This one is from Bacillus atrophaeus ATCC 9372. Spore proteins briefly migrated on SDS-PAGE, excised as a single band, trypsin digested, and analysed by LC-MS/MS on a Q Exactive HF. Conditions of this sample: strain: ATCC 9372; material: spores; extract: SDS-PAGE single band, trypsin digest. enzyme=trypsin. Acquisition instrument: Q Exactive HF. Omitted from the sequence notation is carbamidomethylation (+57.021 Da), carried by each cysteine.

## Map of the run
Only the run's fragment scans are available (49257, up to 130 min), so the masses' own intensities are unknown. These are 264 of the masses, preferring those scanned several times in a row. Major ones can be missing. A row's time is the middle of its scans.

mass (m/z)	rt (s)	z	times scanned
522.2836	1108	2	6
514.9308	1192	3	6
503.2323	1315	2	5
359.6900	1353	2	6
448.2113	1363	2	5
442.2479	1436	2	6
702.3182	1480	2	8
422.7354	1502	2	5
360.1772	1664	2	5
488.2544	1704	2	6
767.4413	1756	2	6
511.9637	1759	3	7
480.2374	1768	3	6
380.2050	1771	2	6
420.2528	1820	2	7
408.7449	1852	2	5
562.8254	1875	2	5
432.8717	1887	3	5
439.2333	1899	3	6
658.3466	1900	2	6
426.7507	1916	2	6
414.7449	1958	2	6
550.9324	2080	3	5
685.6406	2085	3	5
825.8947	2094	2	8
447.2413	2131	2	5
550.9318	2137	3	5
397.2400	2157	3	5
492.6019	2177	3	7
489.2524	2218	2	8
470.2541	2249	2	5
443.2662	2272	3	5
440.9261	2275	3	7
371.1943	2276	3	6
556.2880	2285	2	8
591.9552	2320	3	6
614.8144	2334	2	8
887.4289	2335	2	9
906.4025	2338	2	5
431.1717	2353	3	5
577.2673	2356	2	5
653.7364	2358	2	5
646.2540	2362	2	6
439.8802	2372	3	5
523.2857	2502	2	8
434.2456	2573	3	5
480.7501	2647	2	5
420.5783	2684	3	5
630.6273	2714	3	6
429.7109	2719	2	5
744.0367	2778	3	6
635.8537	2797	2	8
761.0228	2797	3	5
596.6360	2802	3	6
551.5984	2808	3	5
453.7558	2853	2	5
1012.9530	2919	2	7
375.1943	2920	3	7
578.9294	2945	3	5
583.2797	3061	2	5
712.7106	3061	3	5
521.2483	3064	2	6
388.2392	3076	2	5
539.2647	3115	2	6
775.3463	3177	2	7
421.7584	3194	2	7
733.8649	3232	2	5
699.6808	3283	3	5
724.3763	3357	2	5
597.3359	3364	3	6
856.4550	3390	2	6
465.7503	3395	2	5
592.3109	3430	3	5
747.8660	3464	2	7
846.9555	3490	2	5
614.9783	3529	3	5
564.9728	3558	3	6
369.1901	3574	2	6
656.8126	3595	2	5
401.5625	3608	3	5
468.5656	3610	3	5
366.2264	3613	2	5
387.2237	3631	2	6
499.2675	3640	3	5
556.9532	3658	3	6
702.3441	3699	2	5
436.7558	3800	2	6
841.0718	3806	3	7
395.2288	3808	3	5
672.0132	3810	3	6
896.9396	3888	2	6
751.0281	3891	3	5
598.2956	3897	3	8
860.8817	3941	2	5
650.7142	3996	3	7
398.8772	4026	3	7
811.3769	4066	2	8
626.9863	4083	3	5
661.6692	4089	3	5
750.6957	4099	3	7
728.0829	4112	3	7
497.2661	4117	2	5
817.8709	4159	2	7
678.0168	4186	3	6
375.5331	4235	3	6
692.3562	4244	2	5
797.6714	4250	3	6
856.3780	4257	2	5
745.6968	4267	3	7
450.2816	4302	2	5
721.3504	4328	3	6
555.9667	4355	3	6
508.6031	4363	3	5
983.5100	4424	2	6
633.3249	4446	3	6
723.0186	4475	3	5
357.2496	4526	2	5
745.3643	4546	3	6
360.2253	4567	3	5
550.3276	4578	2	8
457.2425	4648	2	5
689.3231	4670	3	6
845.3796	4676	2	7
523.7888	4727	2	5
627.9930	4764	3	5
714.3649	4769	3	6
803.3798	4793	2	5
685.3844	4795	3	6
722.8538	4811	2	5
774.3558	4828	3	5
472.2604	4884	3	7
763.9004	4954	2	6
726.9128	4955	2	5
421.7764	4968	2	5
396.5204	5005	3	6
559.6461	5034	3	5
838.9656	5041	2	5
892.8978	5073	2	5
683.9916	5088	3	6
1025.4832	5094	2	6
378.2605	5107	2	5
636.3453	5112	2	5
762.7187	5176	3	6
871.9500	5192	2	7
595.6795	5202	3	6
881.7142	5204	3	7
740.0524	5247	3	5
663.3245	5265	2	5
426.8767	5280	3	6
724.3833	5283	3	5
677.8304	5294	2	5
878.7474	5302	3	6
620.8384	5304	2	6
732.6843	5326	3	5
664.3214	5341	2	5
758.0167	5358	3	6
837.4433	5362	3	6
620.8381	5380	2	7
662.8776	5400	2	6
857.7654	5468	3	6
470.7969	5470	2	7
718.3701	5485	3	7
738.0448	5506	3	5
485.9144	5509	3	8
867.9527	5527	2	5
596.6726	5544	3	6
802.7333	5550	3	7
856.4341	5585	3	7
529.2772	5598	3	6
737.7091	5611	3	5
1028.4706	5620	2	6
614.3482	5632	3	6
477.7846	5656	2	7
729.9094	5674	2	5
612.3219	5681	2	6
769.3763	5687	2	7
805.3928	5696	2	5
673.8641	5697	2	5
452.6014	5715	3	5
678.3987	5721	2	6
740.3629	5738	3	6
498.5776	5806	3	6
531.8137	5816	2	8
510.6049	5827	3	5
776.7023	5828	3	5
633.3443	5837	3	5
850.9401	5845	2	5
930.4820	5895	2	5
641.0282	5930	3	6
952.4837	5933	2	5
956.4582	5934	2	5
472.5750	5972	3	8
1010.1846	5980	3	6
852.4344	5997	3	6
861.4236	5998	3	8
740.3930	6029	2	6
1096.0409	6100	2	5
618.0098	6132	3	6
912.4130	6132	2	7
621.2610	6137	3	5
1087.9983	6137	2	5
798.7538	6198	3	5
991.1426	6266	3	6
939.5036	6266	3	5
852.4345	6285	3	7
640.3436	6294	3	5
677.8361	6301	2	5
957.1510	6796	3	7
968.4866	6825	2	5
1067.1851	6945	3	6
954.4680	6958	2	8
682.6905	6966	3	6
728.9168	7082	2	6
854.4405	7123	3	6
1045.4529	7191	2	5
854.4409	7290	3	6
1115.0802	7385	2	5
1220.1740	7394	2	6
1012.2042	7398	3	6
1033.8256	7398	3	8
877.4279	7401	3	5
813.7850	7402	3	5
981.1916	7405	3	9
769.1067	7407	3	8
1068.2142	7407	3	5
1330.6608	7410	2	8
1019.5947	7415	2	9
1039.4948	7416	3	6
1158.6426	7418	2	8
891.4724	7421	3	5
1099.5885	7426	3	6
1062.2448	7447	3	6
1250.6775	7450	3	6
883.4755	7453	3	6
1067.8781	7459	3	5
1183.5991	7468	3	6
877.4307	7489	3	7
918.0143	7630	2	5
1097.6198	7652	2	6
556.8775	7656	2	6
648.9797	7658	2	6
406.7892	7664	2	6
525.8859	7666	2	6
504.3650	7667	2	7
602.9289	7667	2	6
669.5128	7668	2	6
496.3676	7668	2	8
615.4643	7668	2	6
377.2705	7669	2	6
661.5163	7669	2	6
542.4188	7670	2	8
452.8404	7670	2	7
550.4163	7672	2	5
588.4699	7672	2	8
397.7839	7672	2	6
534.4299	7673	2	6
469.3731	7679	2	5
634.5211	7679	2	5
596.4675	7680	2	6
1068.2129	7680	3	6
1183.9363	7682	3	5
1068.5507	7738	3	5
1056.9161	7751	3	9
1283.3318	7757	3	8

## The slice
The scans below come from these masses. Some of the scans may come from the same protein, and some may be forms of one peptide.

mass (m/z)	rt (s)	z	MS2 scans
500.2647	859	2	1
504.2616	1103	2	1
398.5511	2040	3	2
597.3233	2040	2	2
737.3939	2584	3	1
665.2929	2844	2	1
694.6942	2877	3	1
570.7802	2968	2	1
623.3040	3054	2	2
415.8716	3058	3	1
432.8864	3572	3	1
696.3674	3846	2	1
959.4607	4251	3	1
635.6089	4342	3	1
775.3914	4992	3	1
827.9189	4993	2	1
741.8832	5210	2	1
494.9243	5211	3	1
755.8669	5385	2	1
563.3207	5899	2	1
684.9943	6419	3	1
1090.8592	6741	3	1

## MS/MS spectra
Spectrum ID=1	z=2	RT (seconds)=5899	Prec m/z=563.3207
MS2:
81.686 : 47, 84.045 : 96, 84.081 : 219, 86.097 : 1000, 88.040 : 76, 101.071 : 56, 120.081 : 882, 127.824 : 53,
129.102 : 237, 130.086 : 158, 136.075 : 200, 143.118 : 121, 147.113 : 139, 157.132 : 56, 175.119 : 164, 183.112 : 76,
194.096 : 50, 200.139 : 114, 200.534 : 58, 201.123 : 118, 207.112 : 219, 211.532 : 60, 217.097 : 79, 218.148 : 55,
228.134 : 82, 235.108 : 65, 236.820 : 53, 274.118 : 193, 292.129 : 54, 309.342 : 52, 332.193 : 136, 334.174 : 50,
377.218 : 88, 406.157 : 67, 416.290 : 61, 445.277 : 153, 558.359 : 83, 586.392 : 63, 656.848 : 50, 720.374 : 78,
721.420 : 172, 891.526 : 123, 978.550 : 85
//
Proposed sequence: FSGLYILNAK (secure, 99%)
Matched peaks: 84.08 is imm. K-NH3 | 86.10 is imm. L/I | 120.08 is imm. F | 129.10 is y1-H2O | 130.09 is y1-NH3 | 136.08 is imm. Y | 147.11 is y1 | 200.14 is y2-H2O | 201.12 is y2-NH3 | 207.11 is a2 | 217.10 is b2-H2O | 218.15 is y2 | 228.13 is internal LN | 235.11 is b2 | 274.12 is b3-H2O | 292.13 is b3 | 332.19 is y3 | 334.17 is internal GLY | 445.28 is y4 | 558.36 is y5 | 721.42 is y6 | 891.53 is y8 | 978.55 is y9

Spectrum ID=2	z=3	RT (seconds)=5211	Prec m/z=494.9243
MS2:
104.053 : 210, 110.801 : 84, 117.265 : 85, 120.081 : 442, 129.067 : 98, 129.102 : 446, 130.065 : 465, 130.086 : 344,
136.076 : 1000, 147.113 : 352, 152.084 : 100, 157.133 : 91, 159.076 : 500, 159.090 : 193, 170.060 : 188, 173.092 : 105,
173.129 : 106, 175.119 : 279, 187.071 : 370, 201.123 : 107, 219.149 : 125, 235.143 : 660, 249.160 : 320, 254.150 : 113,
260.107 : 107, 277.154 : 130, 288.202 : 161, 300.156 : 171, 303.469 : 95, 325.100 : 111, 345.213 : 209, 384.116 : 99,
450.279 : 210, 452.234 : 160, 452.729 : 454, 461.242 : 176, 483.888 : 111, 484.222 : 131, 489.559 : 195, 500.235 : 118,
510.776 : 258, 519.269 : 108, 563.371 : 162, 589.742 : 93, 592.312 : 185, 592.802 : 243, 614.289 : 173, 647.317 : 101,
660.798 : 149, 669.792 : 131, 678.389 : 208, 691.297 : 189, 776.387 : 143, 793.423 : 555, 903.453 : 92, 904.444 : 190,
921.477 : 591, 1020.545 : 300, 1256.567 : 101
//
Proposed sequence: DAIYVQDDIFKR (secure, 99%)
Matched peaks: 120.08 is imm. F | 136.08 is imm. Y | 159.08 is a2 | 175.12 is y1 | 187.07 is b2 | 249.16 is internal IY-CO | 277.15 is internal IY | 300.16 is b3 | 450.28 is y3 | 452.23 is y7-H2O²⁺ | 452.73 is y7-NH3²⁺ | 461.24 is y7²⁺ | 510.78 is y8²⁺ | 563.37 is y4 | 592.31 is y9²⁺ | 678.39 is y5 | 776.39 is y6-NH3 | 793.42 is y6 | 903.45 is y7-H2O | 904.44 is y7-NH3 | 921.48 is y7 | 1020.55 is y8

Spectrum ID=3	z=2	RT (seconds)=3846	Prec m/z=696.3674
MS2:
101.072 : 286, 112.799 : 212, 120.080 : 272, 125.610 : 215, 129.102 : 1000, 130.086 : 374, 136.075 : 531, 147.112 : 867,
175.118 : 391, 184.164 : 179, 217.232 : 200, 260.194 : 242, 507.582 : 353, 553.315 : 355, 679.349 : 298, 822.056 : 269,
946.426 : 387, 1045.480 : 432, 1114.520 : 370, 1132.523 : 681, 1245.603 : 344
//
Proposed sequence: GNDQVRFEVSIK (probable, 90%)
Matched peaks: 120.08 is imm. F | 129.10 is y1-H2O | 130.09 is y1-NH3 | 147.11 is y1 | 260.19 is y2 | 553.32 is y9²⁺ | 946.43 is b8 | 1114.52 is b10-H2O | 1132.52 is b10 | 1245.60 is b11

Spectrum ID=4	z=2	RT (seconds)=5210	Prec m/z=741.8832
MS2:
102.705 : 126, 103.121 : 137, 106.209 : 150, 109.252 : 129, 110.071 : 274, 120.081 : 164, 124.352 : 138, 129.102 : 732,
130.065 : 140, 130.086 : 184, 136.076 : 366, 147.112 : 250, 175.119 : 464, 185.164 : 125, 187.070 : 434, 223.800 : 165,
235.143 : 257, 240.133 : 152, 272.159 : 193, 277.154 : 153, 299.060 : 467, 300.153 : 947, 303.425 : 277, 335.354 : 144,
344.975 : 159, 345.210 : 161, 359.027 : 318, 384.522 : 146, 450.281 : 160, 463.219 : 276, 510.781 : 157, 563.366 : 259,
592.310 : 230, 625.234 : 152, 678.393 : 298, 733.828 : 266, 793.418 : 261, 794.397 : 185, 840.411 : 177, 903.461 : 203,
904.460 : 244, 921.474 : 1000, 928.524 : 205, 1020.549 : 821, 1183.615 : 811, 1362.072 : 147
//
Same neutral mass as scan 2, at another charge and at about the same time. Recurring here: scan 2's y3, y4, y5, y6, y7, y8, y8²⁺ and y9²⁺.
Proposed sequence: DAIYVQDDIFKR (secure, 99%)
Matched peaks: 120.08 is imm. F | 136.08 is imm. Y | 175.12 is y1 | 187.07 is b2 | 272.16 is a3 | 277.15 is internal IY | 300.15 is b3 | 450.28 is y3 | 463.22 is b4 | 510.78 is y8²⁺ | 563.37 is y4 | 592.31 is y9²⁺ | 678.39 is y5 | 793.42 is y6 | 903.46 is y7-H2O | 904.46 is y7-NH3 | 921.47 is y7 | 1020.55 is y8 | 1183.62 is y9

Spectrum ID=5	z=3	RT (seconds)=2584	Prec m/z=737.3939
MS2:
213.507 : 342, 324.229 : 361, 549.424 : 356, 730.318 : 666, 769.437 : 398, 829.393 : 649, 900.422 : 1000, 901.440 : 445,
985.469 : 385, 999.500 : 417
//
Proposed sequence: KLVEVAEKENAVAVAHGCTGK (probable, 90%)
Matched peaks: 324.23 is b3-NH3 | 730.32 is y7 | 769.44 is b7 | 829.39 is y8 | 900.42 is y9 | 999.50 is y10

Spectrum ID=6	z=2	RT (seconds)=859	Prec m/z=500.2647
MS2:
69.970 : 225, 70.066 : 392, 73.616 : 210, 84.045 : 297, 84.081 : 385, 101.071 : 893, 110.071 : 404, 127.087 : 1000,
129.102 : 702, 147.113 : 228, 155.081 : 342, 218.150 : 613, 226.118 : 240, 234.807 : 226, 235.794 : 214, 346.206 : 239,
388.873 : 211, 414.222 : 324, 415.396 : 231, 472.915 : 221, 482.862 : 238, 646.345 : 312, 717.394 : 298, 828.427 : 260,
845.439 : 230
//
Proposed sequence: GPQASNVQKA (secure, 99%)
Matched peaks: 70.07 is imm. P | 84.05 is imm. Q-NH3 | 84.08 is imm. K-NH3 | 101.07 is imm. Q | 127.09 is a2 | 155.08 is b2 | 218.15 is y2 | 226.12 is internal PQ | 346.21 is y3 | 414.22 is y8-H2O²⁺ | 646.35 is y6 | 717.39 is y7 | 828.43 is y8-NH3 | 845.44 is y8

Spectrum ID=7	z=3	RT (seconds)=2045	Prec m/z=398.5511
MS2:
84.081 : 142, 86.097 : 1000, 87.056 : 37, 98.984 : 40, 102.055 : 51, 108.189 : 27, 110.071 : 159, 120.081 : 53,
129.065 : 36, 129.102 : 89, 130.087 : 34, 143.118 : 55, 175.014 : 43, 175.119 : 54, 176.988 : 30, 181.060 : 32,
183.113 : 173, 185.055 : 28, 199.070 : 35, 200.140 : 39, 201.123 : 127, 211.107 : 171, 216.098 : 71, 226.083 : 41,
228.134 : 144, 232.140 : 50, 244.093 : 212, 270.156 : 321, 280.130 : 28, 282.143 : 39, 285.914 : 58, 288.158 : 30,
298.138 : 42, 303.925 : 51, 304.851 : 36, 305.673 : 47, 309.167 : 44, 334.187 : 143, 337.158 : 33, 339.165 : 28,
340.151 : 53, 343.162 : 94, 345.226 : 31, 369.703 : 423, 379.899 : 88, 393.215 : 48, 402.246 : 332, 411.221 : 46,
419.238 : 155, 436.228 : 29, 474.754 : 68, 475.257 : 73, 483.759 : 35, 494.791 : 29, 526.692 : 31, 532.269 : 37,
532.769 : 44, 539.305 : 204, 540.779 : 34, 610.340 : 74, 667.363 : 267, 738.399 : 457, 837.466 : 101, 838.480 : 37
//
Proposed sequence: LNEVAGAHGIGR (secure, 99%)
Matched peaks: 86.10 is imm. L/I | 87.06 is imm. N | 102.06 is imm. E | 110.07 is imm. H | 129.07 is internal AG | 175.12 is y1 | 200.14 is a2 | 211.11 is b2-NH3 | 216.10 is internal NE-CO | 226.08 is internal NE-H2O | 228.13 is b2 | 232.14 is y2 | 244.09 is internal NE | 270.16 is y5²⁺ | 305.67 is y6²⁺ | 334.19 is y7²⁺ | 339.17 is b3-H2O | 340.15 is b3-NH3 | 343.16 is internal NEV | 345.23 is y3 | 369.70 is y8²⁺ | 402.25 is y4 | 419.24 is y9²⁺ | 474.75 is y10-H2O²⁺ | 475.26 is y10-H2O²⁺ M+1 | 483.76 is y10²⁺ | 532.27 is y11-NH3²⁺ | 532.77 is y11-NH3²⁺ M+1 | 539.31 is y5 | 540.78 is y11²⁺ | 610.34 is y6 | 667.36 is y7 | 738.40 is y8 | 837.47 is y9

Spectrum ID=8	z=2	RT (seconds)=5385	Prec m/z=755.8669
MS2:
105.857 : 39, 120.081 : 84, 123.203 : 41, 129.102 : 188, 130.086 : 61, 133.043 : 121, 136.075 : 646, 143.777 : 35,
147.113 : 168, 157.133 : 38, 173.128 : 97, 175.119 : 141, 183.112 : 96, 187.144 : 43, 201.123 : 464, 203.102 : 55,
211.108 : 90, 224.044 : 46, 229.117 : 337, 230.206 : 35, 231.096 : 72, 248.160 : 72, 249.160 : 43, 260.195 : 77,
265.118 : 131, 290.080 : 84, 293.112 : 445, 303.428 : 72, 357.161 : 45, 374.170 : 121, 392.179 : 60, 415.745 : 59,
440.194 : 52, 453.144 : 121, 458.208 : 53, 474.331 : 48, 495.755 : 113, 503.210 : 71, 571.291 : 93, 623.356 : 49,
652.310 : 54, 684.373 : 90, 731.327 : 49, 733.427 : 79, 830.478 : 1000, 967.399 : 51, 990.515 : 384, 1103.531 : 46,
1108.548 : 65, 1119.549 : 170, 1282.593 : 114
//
Proposed sequence: EVYECPGAMTLIK (secure, 99%)
Matched peaks: 129.10 is y1-H2O | 130.09 is y1-NH3 | 133.04 is imm. C(cam) | 136.08 is imm. Y | 147.11 is y1 | 201.12 is a2 | 211.11 is b2-H2O | 229.12 is b2 | 260.20 is y2 | 265.12 is internal YE-CO | 290.08 is internal EC | 293.11 is internal YE | 357.16 is internal PGAM | 374.17 is b3-H2O | 392.18 is b3 | 415.75 is y8²⁺ | 453.14 is internal YEC | 458.21 is internal PGAMT | 474.33 is y4 | 495.76 is y9²⁺ | 503.21 is b4-H2O | 571.29 is internal PGAMTL | 733.43 is y7 | 830.48 is y8 | 990.52 is y9 | 1119.55 is y10 | 1282.59 is y11

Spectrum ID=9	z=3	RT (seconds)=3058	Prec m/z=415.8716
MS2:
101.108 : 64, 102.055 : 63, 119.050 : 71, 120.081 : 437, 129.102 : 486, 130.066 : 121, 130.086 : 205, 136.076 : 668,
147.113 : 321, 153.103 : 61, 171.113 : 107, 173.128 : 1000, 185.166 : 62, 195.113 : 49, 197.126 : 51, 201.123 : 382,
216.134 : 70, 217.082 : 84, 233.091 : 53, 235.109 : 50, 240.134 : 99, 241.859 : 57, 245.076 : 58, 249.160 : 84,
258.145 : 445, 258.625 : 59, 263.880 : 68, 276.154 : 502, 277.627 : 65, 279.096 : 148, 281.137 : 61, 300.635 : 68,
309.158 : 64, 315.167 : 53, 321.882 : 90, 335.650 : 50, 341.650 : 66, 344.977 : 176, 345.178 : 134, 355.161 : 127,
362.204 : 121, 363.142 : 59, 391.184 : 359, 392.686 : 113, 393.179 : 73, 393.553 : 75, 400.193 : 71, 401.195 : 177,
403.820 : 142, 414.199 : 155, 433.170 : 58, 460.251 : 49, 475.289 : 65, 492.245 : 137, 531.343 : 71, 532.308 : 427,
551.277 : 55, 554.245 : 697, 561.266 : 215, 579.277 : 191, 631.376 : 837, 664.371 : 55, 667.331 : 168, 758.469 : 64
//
Proposed sequence: KSEFSLYDEK (secure, 99%)
Matched peaks: 101.11 is a1 | 102.06 is imm. E | 120.08 is imm. F | 129.10 is y1-H2O | 130.07 is y2-NH3²⁺ | 130.09 is y1-NH3 | 136.08 is imm. Y | 147.11 is y1 | 173.13 is internal SL-CO | 201.12 is internal SL | 216.13 is b2 | 217.08 is internal SE | 235.11 is internal FS | 245.08 is internal DE | 258.15 is y2-H2O | 276.15 is y2 | 277.63 is y4²⁺ | 279.10 is internal YD | 281.14 is b5-H2O²⁺ | 345.18 is b3 | 391.18 is y3 | 492.25 is b4 | 554.25 is y4 | 561.27 is b5-H2O | 579.28 is b5 | 667.33 is y5

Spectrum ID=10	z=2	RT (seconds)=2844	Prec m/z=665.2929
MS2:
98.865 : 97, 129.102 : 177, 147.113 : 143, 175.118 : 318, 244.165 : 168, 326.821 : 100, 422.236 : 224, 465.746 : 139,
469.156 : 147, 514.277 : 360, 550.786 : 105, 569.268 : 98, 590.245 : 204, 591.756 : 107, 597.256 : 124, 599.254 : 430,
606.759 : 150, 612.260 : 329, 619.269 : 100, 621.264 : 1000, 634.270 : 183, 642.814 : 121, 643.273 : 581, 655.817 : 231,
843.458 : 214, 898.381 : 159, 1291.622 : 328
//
Proposed sequence: unidentified

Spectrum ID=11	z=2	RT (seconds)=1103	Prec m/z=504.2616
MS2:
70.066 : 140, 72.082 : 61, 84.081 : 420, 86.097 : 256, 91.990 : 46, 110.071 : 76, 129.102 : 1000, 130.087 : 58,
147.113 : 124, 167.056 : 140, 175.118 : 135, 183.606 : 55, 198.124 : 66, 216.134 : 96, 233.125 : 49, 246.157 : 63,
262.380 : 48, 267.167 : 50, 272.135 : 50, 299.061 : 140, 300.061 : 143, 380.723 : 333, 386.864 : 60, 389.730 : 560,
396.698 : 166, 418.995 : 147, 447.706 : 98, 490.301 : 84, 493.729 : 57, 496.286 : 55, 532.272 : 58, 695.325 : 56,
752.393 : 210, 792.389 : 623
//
Proposed sequence: SKPYEEVR (secure, 98%)
Matched peaks: 70.07 is imm. P | 72.08 is imm. V | 84.08 is imm. K-NH3 | 175.12 is y1 | 198.12 is b2-H2O | 216.13 is b2 | 396.70 is y6²⁺ | 532.27 is y4 | 792.39 is y6

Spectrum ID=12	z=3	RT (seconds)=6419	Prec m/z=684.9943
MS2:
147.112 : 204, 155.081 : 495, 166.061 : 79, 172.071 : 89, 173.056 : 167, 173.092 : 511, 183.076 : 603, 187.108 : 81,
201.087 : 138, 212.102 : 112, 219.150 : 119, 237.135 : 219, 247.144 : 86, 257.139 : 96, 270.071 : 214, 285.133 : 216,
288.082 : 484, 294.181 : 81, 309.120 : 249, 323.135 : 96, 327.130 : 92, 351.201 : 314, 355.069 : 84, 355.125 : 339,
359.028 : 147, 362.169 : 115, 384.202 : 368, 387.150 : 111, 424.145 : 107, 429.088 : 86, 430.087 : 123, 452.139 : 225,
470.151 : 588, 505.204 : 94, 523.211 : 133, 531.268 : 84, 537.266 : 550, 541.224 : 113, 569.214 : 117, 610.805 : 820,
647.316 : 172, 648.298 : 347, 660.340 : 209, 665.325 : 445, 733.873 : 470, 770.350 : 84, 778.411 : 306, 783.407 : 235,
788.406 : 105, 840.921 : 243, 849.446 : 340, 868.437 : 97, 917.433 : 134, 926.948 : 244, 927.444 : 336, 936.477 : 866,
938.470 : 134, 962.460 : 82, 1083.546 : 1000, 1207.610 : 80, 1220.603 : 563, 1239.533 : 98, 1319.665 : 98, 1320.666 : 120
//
Proposed sequence: EAGDDVFVHFSAIQGEGFK (secure, 99%)
Matched peaks: 147.11 is y1 | 173.06 is internal GD | 173.09 is a2 | 183.08 is b2-H2O | 201.09 is b2 | 219.15 is internal VF-CO | 237.14 is internal VH | 247.14 is internal VF | 257.14 is internal HF-CO | 285.13 is internal HF | 288.08 is internal GDD | 294.18 is y2 | 351.20 is y3 | 355.13 is b4-H2O | 362.17 is internal DVF | 384.20 is internal FVH | 387.15 is internal GDDV | 470.15 is b5-H2O | 531.27 is internal FVHF | 537.27 is y5 | 569.21 is b6-H2O | 610.81 is y11²⁺ | 647.32 is y6-H2O | 648.30 is y6-NH3 | 660.34 is y12²⁺ | 665.33 is y6 | 733.87 is y13²⁺ | 778.41 is y7 | 783.41 is y14²⁺ | 840.92 is y15²⁺ | 849.45 is y8 | 926.95 is y17²⁺ | 927.44 is y17²⁺ M+1 | 936.48 is y9 | 962.46 is y18²⁺ | 1083.55 is y10 | 1220.60 is y11 | 1319.67 is y12 | 1320.67 is y12 M+1

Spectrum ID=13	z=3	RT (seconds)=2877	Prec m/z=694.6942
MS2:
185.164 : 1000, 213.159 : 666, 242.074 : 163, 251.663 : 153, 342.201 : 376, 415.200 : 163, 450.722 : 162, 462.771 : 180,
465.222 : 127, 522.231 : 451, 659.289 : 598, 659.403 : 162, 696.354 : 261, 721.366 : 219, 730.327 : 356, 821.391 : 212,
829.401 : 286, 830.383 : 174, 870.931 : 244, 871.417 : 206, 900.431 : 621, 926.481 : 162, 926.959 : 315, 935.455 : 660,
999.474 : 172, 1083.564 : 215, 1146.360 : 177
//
Relative to scan 5, the neutral mass is about 128.10 Da lighter. Shared peaks include scan 5's y7, y8 and y9.
Proposed sequence: LVEVAEKENAVAVAHGCTGK (secure, 99%)
Matched peaks: 185.16 is a2 | 213.16 is b2 | 342.20 is b3 | 415.20 is y8²⁺ | 450.72 is y9²⁺ | 522.23 is y5 | 659.29 is y6 | 721.37 is y14²⁺ | 730.33 is y7 | 821.39 is y16²⁺ | 829.40 is y8 | 870.93 is y17²⁺ | 900.43 is y9 | 935.46 is y18²⁺ | 1083.56 is b10

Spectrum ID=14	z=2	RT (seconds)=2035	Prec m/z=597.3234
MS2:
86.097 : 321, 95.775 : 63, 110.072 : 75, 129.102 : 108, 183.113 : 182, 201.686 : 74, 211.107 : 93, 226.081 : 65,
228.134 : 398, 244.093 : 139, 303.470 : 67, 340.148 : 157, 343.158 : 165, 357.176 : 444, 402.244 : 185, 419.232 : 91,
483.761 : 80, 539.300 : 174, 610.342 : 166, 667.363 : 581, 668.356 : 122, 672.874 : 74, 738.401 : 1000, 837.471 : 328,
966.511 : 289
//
Same neutral mass as scan 7, at another charge and at about the same time. Shared peaks include that scan's y4, y5, y6, y7, y8, y9, y9²⁺ and y10²⁺.
Proposed sequence: LNEVAGAHGIGR (secure, 99%)
Matched peaks: 86.10 is imm. L/I | 110.07 is imm. H | 211.11 is b2-NH3 | 226.08 is internal NE-H2O | 228.13 is b2 | 244.09 is internal NE | 340.15 is b3-NH3 | 343.16 is internal NEV | 357.18 is b3 | 402.24 is y4 | 419.23 is y9²⁺ | 483.76 is y10²⁺ | 539.30 is y5 | 610.34 is y6 | 667.36 is y7 | 738.40 is y8 | 837.47 is y9 | 966.51 is y10

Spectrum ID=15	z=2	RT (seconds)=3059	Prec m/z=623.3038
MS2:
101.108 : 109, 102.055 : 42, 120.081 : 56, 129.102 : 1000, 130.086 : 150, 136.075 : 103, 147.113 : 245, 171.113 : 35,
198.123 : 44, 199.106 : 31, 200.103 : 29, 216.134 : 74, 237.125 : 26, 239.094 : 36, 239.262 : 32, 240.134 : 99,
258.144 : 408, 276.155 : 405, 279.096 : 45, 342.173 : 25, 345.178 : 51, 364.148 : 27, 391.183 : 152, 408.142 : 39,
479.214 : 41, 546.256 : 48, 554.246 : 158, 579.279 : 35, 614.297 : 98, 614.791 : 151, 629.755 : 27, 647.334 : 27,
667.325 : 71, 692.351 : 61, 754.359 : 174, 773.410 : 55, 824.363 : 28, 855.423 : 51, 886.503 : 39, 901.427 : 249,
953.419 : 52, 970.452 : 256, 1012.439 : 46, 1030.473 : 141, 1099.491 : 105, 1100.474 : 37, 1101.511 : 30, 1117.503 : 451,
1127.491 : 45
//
The same neutral mass as scan 9, in a different charge state and at about the same time. The peaks in common include scan 9's b2, b3, b5, y1, y2, y3, y4 and y5.
Proposed sequence: KSEFSLYDEK (secure, 99%)
Matched peaks: 101.11 is a1 | 102.06 is imm. E | 120.08 is imm. F | 129.10 is y1-H2O | 130.09 is y1-NH3 | 136.08 is imm. Y | 147.11 is y1 | 198.12 is b2-H2O | 199.11 is b2-NH3 | 216.13 is b2 | 258.14 is y2-H2O | 276.16 is y2 | 279.10 is internal YD | 345.18 is b3 | 364.15 is internal SEF | 391.18 is y3 | 408.14 is internal YDE | 479.21 is internal SLYD | 554.25 is y4 | 579.28 is b5 | 614.30 is p-H2O²⁺ | 614.79 is p-NH3²⁺ | 667.33 is y5 | 754.36 is y6 | 855.42 is b7 | 901.43 is y7 | 953.42 is b8-NH3 | 970.45 is b8 | 1030.47 is y8 | 1099.49 is b9 | 1100.47 is y9-NH3 | 1117.50 is y9

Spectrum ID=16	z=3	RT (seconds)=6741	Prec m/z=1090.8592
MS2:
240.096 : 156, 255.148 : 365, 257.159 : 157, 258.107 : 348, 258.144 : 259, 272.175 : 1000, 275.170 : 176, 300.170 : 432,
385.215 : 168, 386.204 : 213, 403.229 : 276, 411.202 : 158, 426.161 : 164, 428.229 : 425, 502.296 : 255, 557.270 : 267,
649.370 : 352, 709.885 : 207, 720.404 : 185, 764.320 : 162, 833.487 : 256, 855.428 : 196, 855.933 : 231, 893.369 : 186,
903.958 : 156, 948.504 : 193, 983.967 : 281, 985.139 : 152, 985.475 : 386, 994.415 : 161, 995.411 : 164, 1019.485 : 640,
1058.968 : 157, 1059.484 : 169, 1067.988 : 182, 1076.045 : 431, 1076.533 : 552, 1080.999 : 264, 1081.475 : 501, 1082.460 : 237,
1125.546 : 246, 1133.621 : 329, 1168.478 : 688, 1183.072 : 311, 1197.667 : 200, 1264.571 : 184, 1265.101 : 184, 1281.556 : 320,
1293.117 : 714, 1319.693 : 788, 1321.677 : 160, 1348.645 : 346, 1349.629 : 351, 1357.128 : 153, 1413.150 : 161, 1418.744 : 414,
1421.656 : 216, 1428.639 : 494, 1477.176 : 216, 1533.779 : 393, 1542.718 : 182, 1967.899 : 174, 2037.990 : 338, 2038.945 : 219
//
Proposed sequence: WLQEQGYDVIACCLDVGEGKDLAFVQQK isolated at M+1 (secure, 99%)
Matched peaks: 240.10 is internal QE-H2O | 257.16 is y2-H2O | 258.11 is internal QE | 258.14 is y2-NH3 | 272.18 is a2 | 275.17 is y2 | 300.17 is b2 | 385.22 is y3-H2O | 386.20 is y3-NH3 | 403.23 is y3 | 411.20 is b3-NH3 | 428.23 is b3 | 502.30 is y4 | 557.27 is b4 | 649.37 is y5 | 709.89 is y13²⁺ | 720.40 is y6 | 833.49 is y7 | 903.96 is y16²⁺ | 948.50 is y8 | 983.97 is y17²⁺ | 1019.49 is y18²⁺ | 1076.05 is y19²⁺ | 1125.55 is y20²⁺ | 1133.62 is y10 | 1183.07 is y21²⁺ | 1293.12 is y23²⁺ | 1319.69 is y12 | 1348.65 is y24-NH3²⁺ | 1357.13 is y24²⁺ | 1413.15 is y25-NH3²⁺ | 1418.74 is y13 | 1421.66 is y25²⁺ | 1477.18 is y26-NH3²⁺ | 1533.78 is y14 | 2037.99 is y18

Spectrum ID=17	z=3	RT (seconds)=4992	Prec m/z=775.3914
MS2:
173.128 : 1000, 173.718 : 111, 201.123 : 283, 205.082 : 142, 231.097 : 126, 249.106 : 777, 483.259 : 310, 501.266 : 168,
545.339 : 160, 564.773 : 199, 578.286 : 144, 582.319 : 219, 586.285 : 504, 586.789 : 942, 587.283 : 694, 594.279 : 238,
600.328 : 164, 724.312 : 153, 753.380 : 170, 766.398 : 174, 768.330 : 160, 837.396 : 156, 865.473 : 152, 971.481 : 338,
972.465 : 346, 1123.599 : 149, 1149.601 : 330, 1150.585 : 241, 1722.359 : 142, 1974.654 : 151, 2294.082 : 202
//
Proposed sequence: no confident match

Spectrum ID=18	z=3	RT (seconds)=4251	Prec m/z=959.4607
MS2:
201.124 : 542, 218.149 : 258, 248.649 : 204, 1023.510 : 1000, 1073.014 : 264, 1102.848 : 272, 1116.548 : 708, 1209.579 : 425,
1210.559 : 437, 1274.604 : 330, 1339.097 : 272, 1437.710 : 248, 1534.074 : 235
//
Proposed sequence: SLEEGESVSFDVEQGQRGPQASNVQKA (uncertain, 60%) or something unlisted (uncertain, 40%)
Matched peaks: 201.12 is b2 | 218.15 is y2 | 1023.51 is y19²⁺ | 1116.55 is y21²⁺ | 1209.58 is y23²⁺

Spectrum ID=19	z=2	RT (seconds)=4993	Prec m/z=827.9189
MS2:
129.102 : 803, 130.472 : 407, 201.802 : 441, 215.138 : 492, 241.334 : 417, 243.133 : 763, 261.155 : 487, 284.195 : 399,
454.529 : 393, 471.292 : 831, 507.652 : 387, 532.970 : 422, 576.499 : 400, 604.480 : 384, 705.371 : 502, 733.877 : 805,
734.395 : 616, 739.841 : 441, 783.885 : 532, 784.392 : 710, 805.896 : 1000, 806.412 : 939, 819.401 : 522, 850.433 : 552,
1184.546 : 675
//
Proposed sequence: none found

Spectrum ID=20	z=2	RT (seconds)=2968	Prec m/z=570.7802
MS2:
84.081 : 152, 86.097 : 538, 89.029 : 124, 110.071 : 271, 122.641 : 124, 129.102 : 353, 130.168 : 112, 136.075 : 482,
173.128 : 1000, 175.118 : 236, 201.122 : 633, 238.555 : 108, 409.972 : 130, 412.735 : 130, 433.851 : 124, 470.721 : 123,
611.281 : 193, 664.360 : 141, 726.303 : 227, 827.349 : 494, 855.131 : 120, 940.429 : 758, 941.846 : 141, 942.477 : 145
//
Proposed sequence: TVITDDYASR (secure, 99%)
Matched peaks: 86.10 is imm. L/I | 136.08 is imm. Y | 173.13 is a2 | 175.12 is y1 | 201.12 is b2 | 470.72 is y8²⁺ | 611.28 is y5 | 726.30 is y6 | 827.35 is y7 | 940.43 is y8

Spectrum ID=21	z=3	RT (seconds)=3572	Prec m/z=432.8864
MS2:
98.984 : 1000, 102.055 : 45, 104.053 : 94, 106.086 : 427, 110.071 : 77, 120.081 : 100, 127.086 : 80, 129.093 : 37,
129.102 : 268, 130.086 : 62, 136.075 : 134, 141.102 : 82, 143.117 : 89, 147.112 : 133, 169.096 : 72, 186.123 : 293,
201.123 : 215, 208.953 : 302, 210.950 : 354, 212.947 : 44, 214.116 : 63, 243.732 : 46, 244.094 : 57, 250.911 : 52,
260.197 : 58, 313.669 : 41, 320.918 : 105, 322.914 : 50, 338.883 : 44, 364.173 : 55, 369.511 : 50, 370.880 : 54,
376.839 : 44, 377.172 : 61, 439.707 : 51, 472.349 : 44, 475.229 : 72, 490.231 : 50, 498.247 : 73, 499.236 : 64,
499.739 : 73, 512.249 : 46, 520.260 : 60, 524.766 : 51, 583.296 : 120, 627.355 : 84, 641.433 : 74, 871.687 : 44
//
Proposed sequence: unidentified

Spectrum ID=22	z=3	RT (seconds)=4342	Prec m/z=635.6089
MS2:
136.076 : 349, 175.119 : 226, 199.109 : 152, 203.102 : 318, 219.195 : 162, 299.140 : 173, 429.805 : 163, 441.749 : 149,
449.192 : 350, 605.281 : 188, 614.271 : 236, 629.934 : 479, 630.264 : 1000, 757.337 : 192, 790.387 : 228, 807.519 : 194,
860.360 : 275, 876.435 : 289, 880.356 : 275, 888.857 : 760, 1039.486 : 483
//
Proposed sequence: unassigned

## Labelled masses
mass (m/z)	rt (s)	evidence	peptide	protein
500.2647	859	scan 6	GPQASNVQKA	Cold shock protein (A0ABN3ZBJ8)
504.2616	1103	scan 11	SKPYEEVR	DUF1694 domain-containing protein (A0ABM5M0X6)
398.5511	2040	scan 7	LNEVAGAHGIGR	argG
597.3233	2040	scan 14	LNEVAGAHGIGR	argG
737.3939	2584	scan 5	KLVEVAEKENAVAVAHGCTGK	argG
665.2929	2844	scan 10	unknown	-
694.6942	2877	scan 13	LVEVAEKENAVAVAHGCTGK	argG
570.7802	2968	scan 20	TVITDDYASR	histidine kinase (A0ABN3Z7L3)
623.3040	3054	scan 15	KSEFSLYDEK	argG
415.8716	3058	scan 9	KSEFSLYDEK	argG
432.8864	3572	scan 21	unknown	-
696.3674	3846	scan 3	GNDQVRFEVSIK	argG
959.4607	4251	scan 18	SLEEGESVSFDVEQGQRGPQASNVQKA (uncertain)	Cold shock protein (A0ABN3ZBJ8), if the peptide is right
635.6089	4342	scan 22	unknown	-
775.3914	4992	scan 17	unknown	-
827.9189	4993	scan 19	unknown	-
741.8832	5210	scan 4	DAIYVQDDIFKR	DUF1694 domain-containing protein (A0ABM5M0X6)
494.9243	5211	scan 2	DAIYVQDDIFKR	DUF1694 domain-containing protein (A0ABM5M0X6)
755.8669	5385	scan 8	EVYECPGAMTLIK	argG
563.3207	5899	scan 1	FSGLYILNAK	histidine kinase (A0ABN3Z7L3)
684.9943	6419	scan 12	EAGDDVFVHFSAIQGEGFK	Cold shock protein (A0ABN3ZBJ8)
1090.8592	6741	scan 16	WLQEQGYDVIACCLDVGEGKDLAFVQQK isolated at M+1	argG

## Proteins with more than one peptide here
- Scans 1 and 20: 2 peptides of histidine kinase (BATR1942_04585, A0ABN3Z7L3). These scans cover residues 97-106 and 137-146 of its 499 residues.
- Scans 2, 4 and 11: 2 peptides of DUF1694 domain-containing protein (BATR1942_13735, A0ABM5M0X6). These scans cover residues 48-55 and 116-127 of its 132 residues.
- Scans 3, 5, 7, 8, 9, 13, 14, 15 and 16: 7 peptides of Argininosuccinate synthase (argG, A0ABM5LZZ9). These scans cover residues 23-50, 101-133, 244-255, 270-282 and 354-363 of its 403 residues.
- Scans 6 and 12: 2 peptides of Cold shock protein (BATR1942_09545, A0ABN3ZBJ8). These scans cover residues 21-39 and 57-66 of its 66 residues. Scan 18 may belong here too.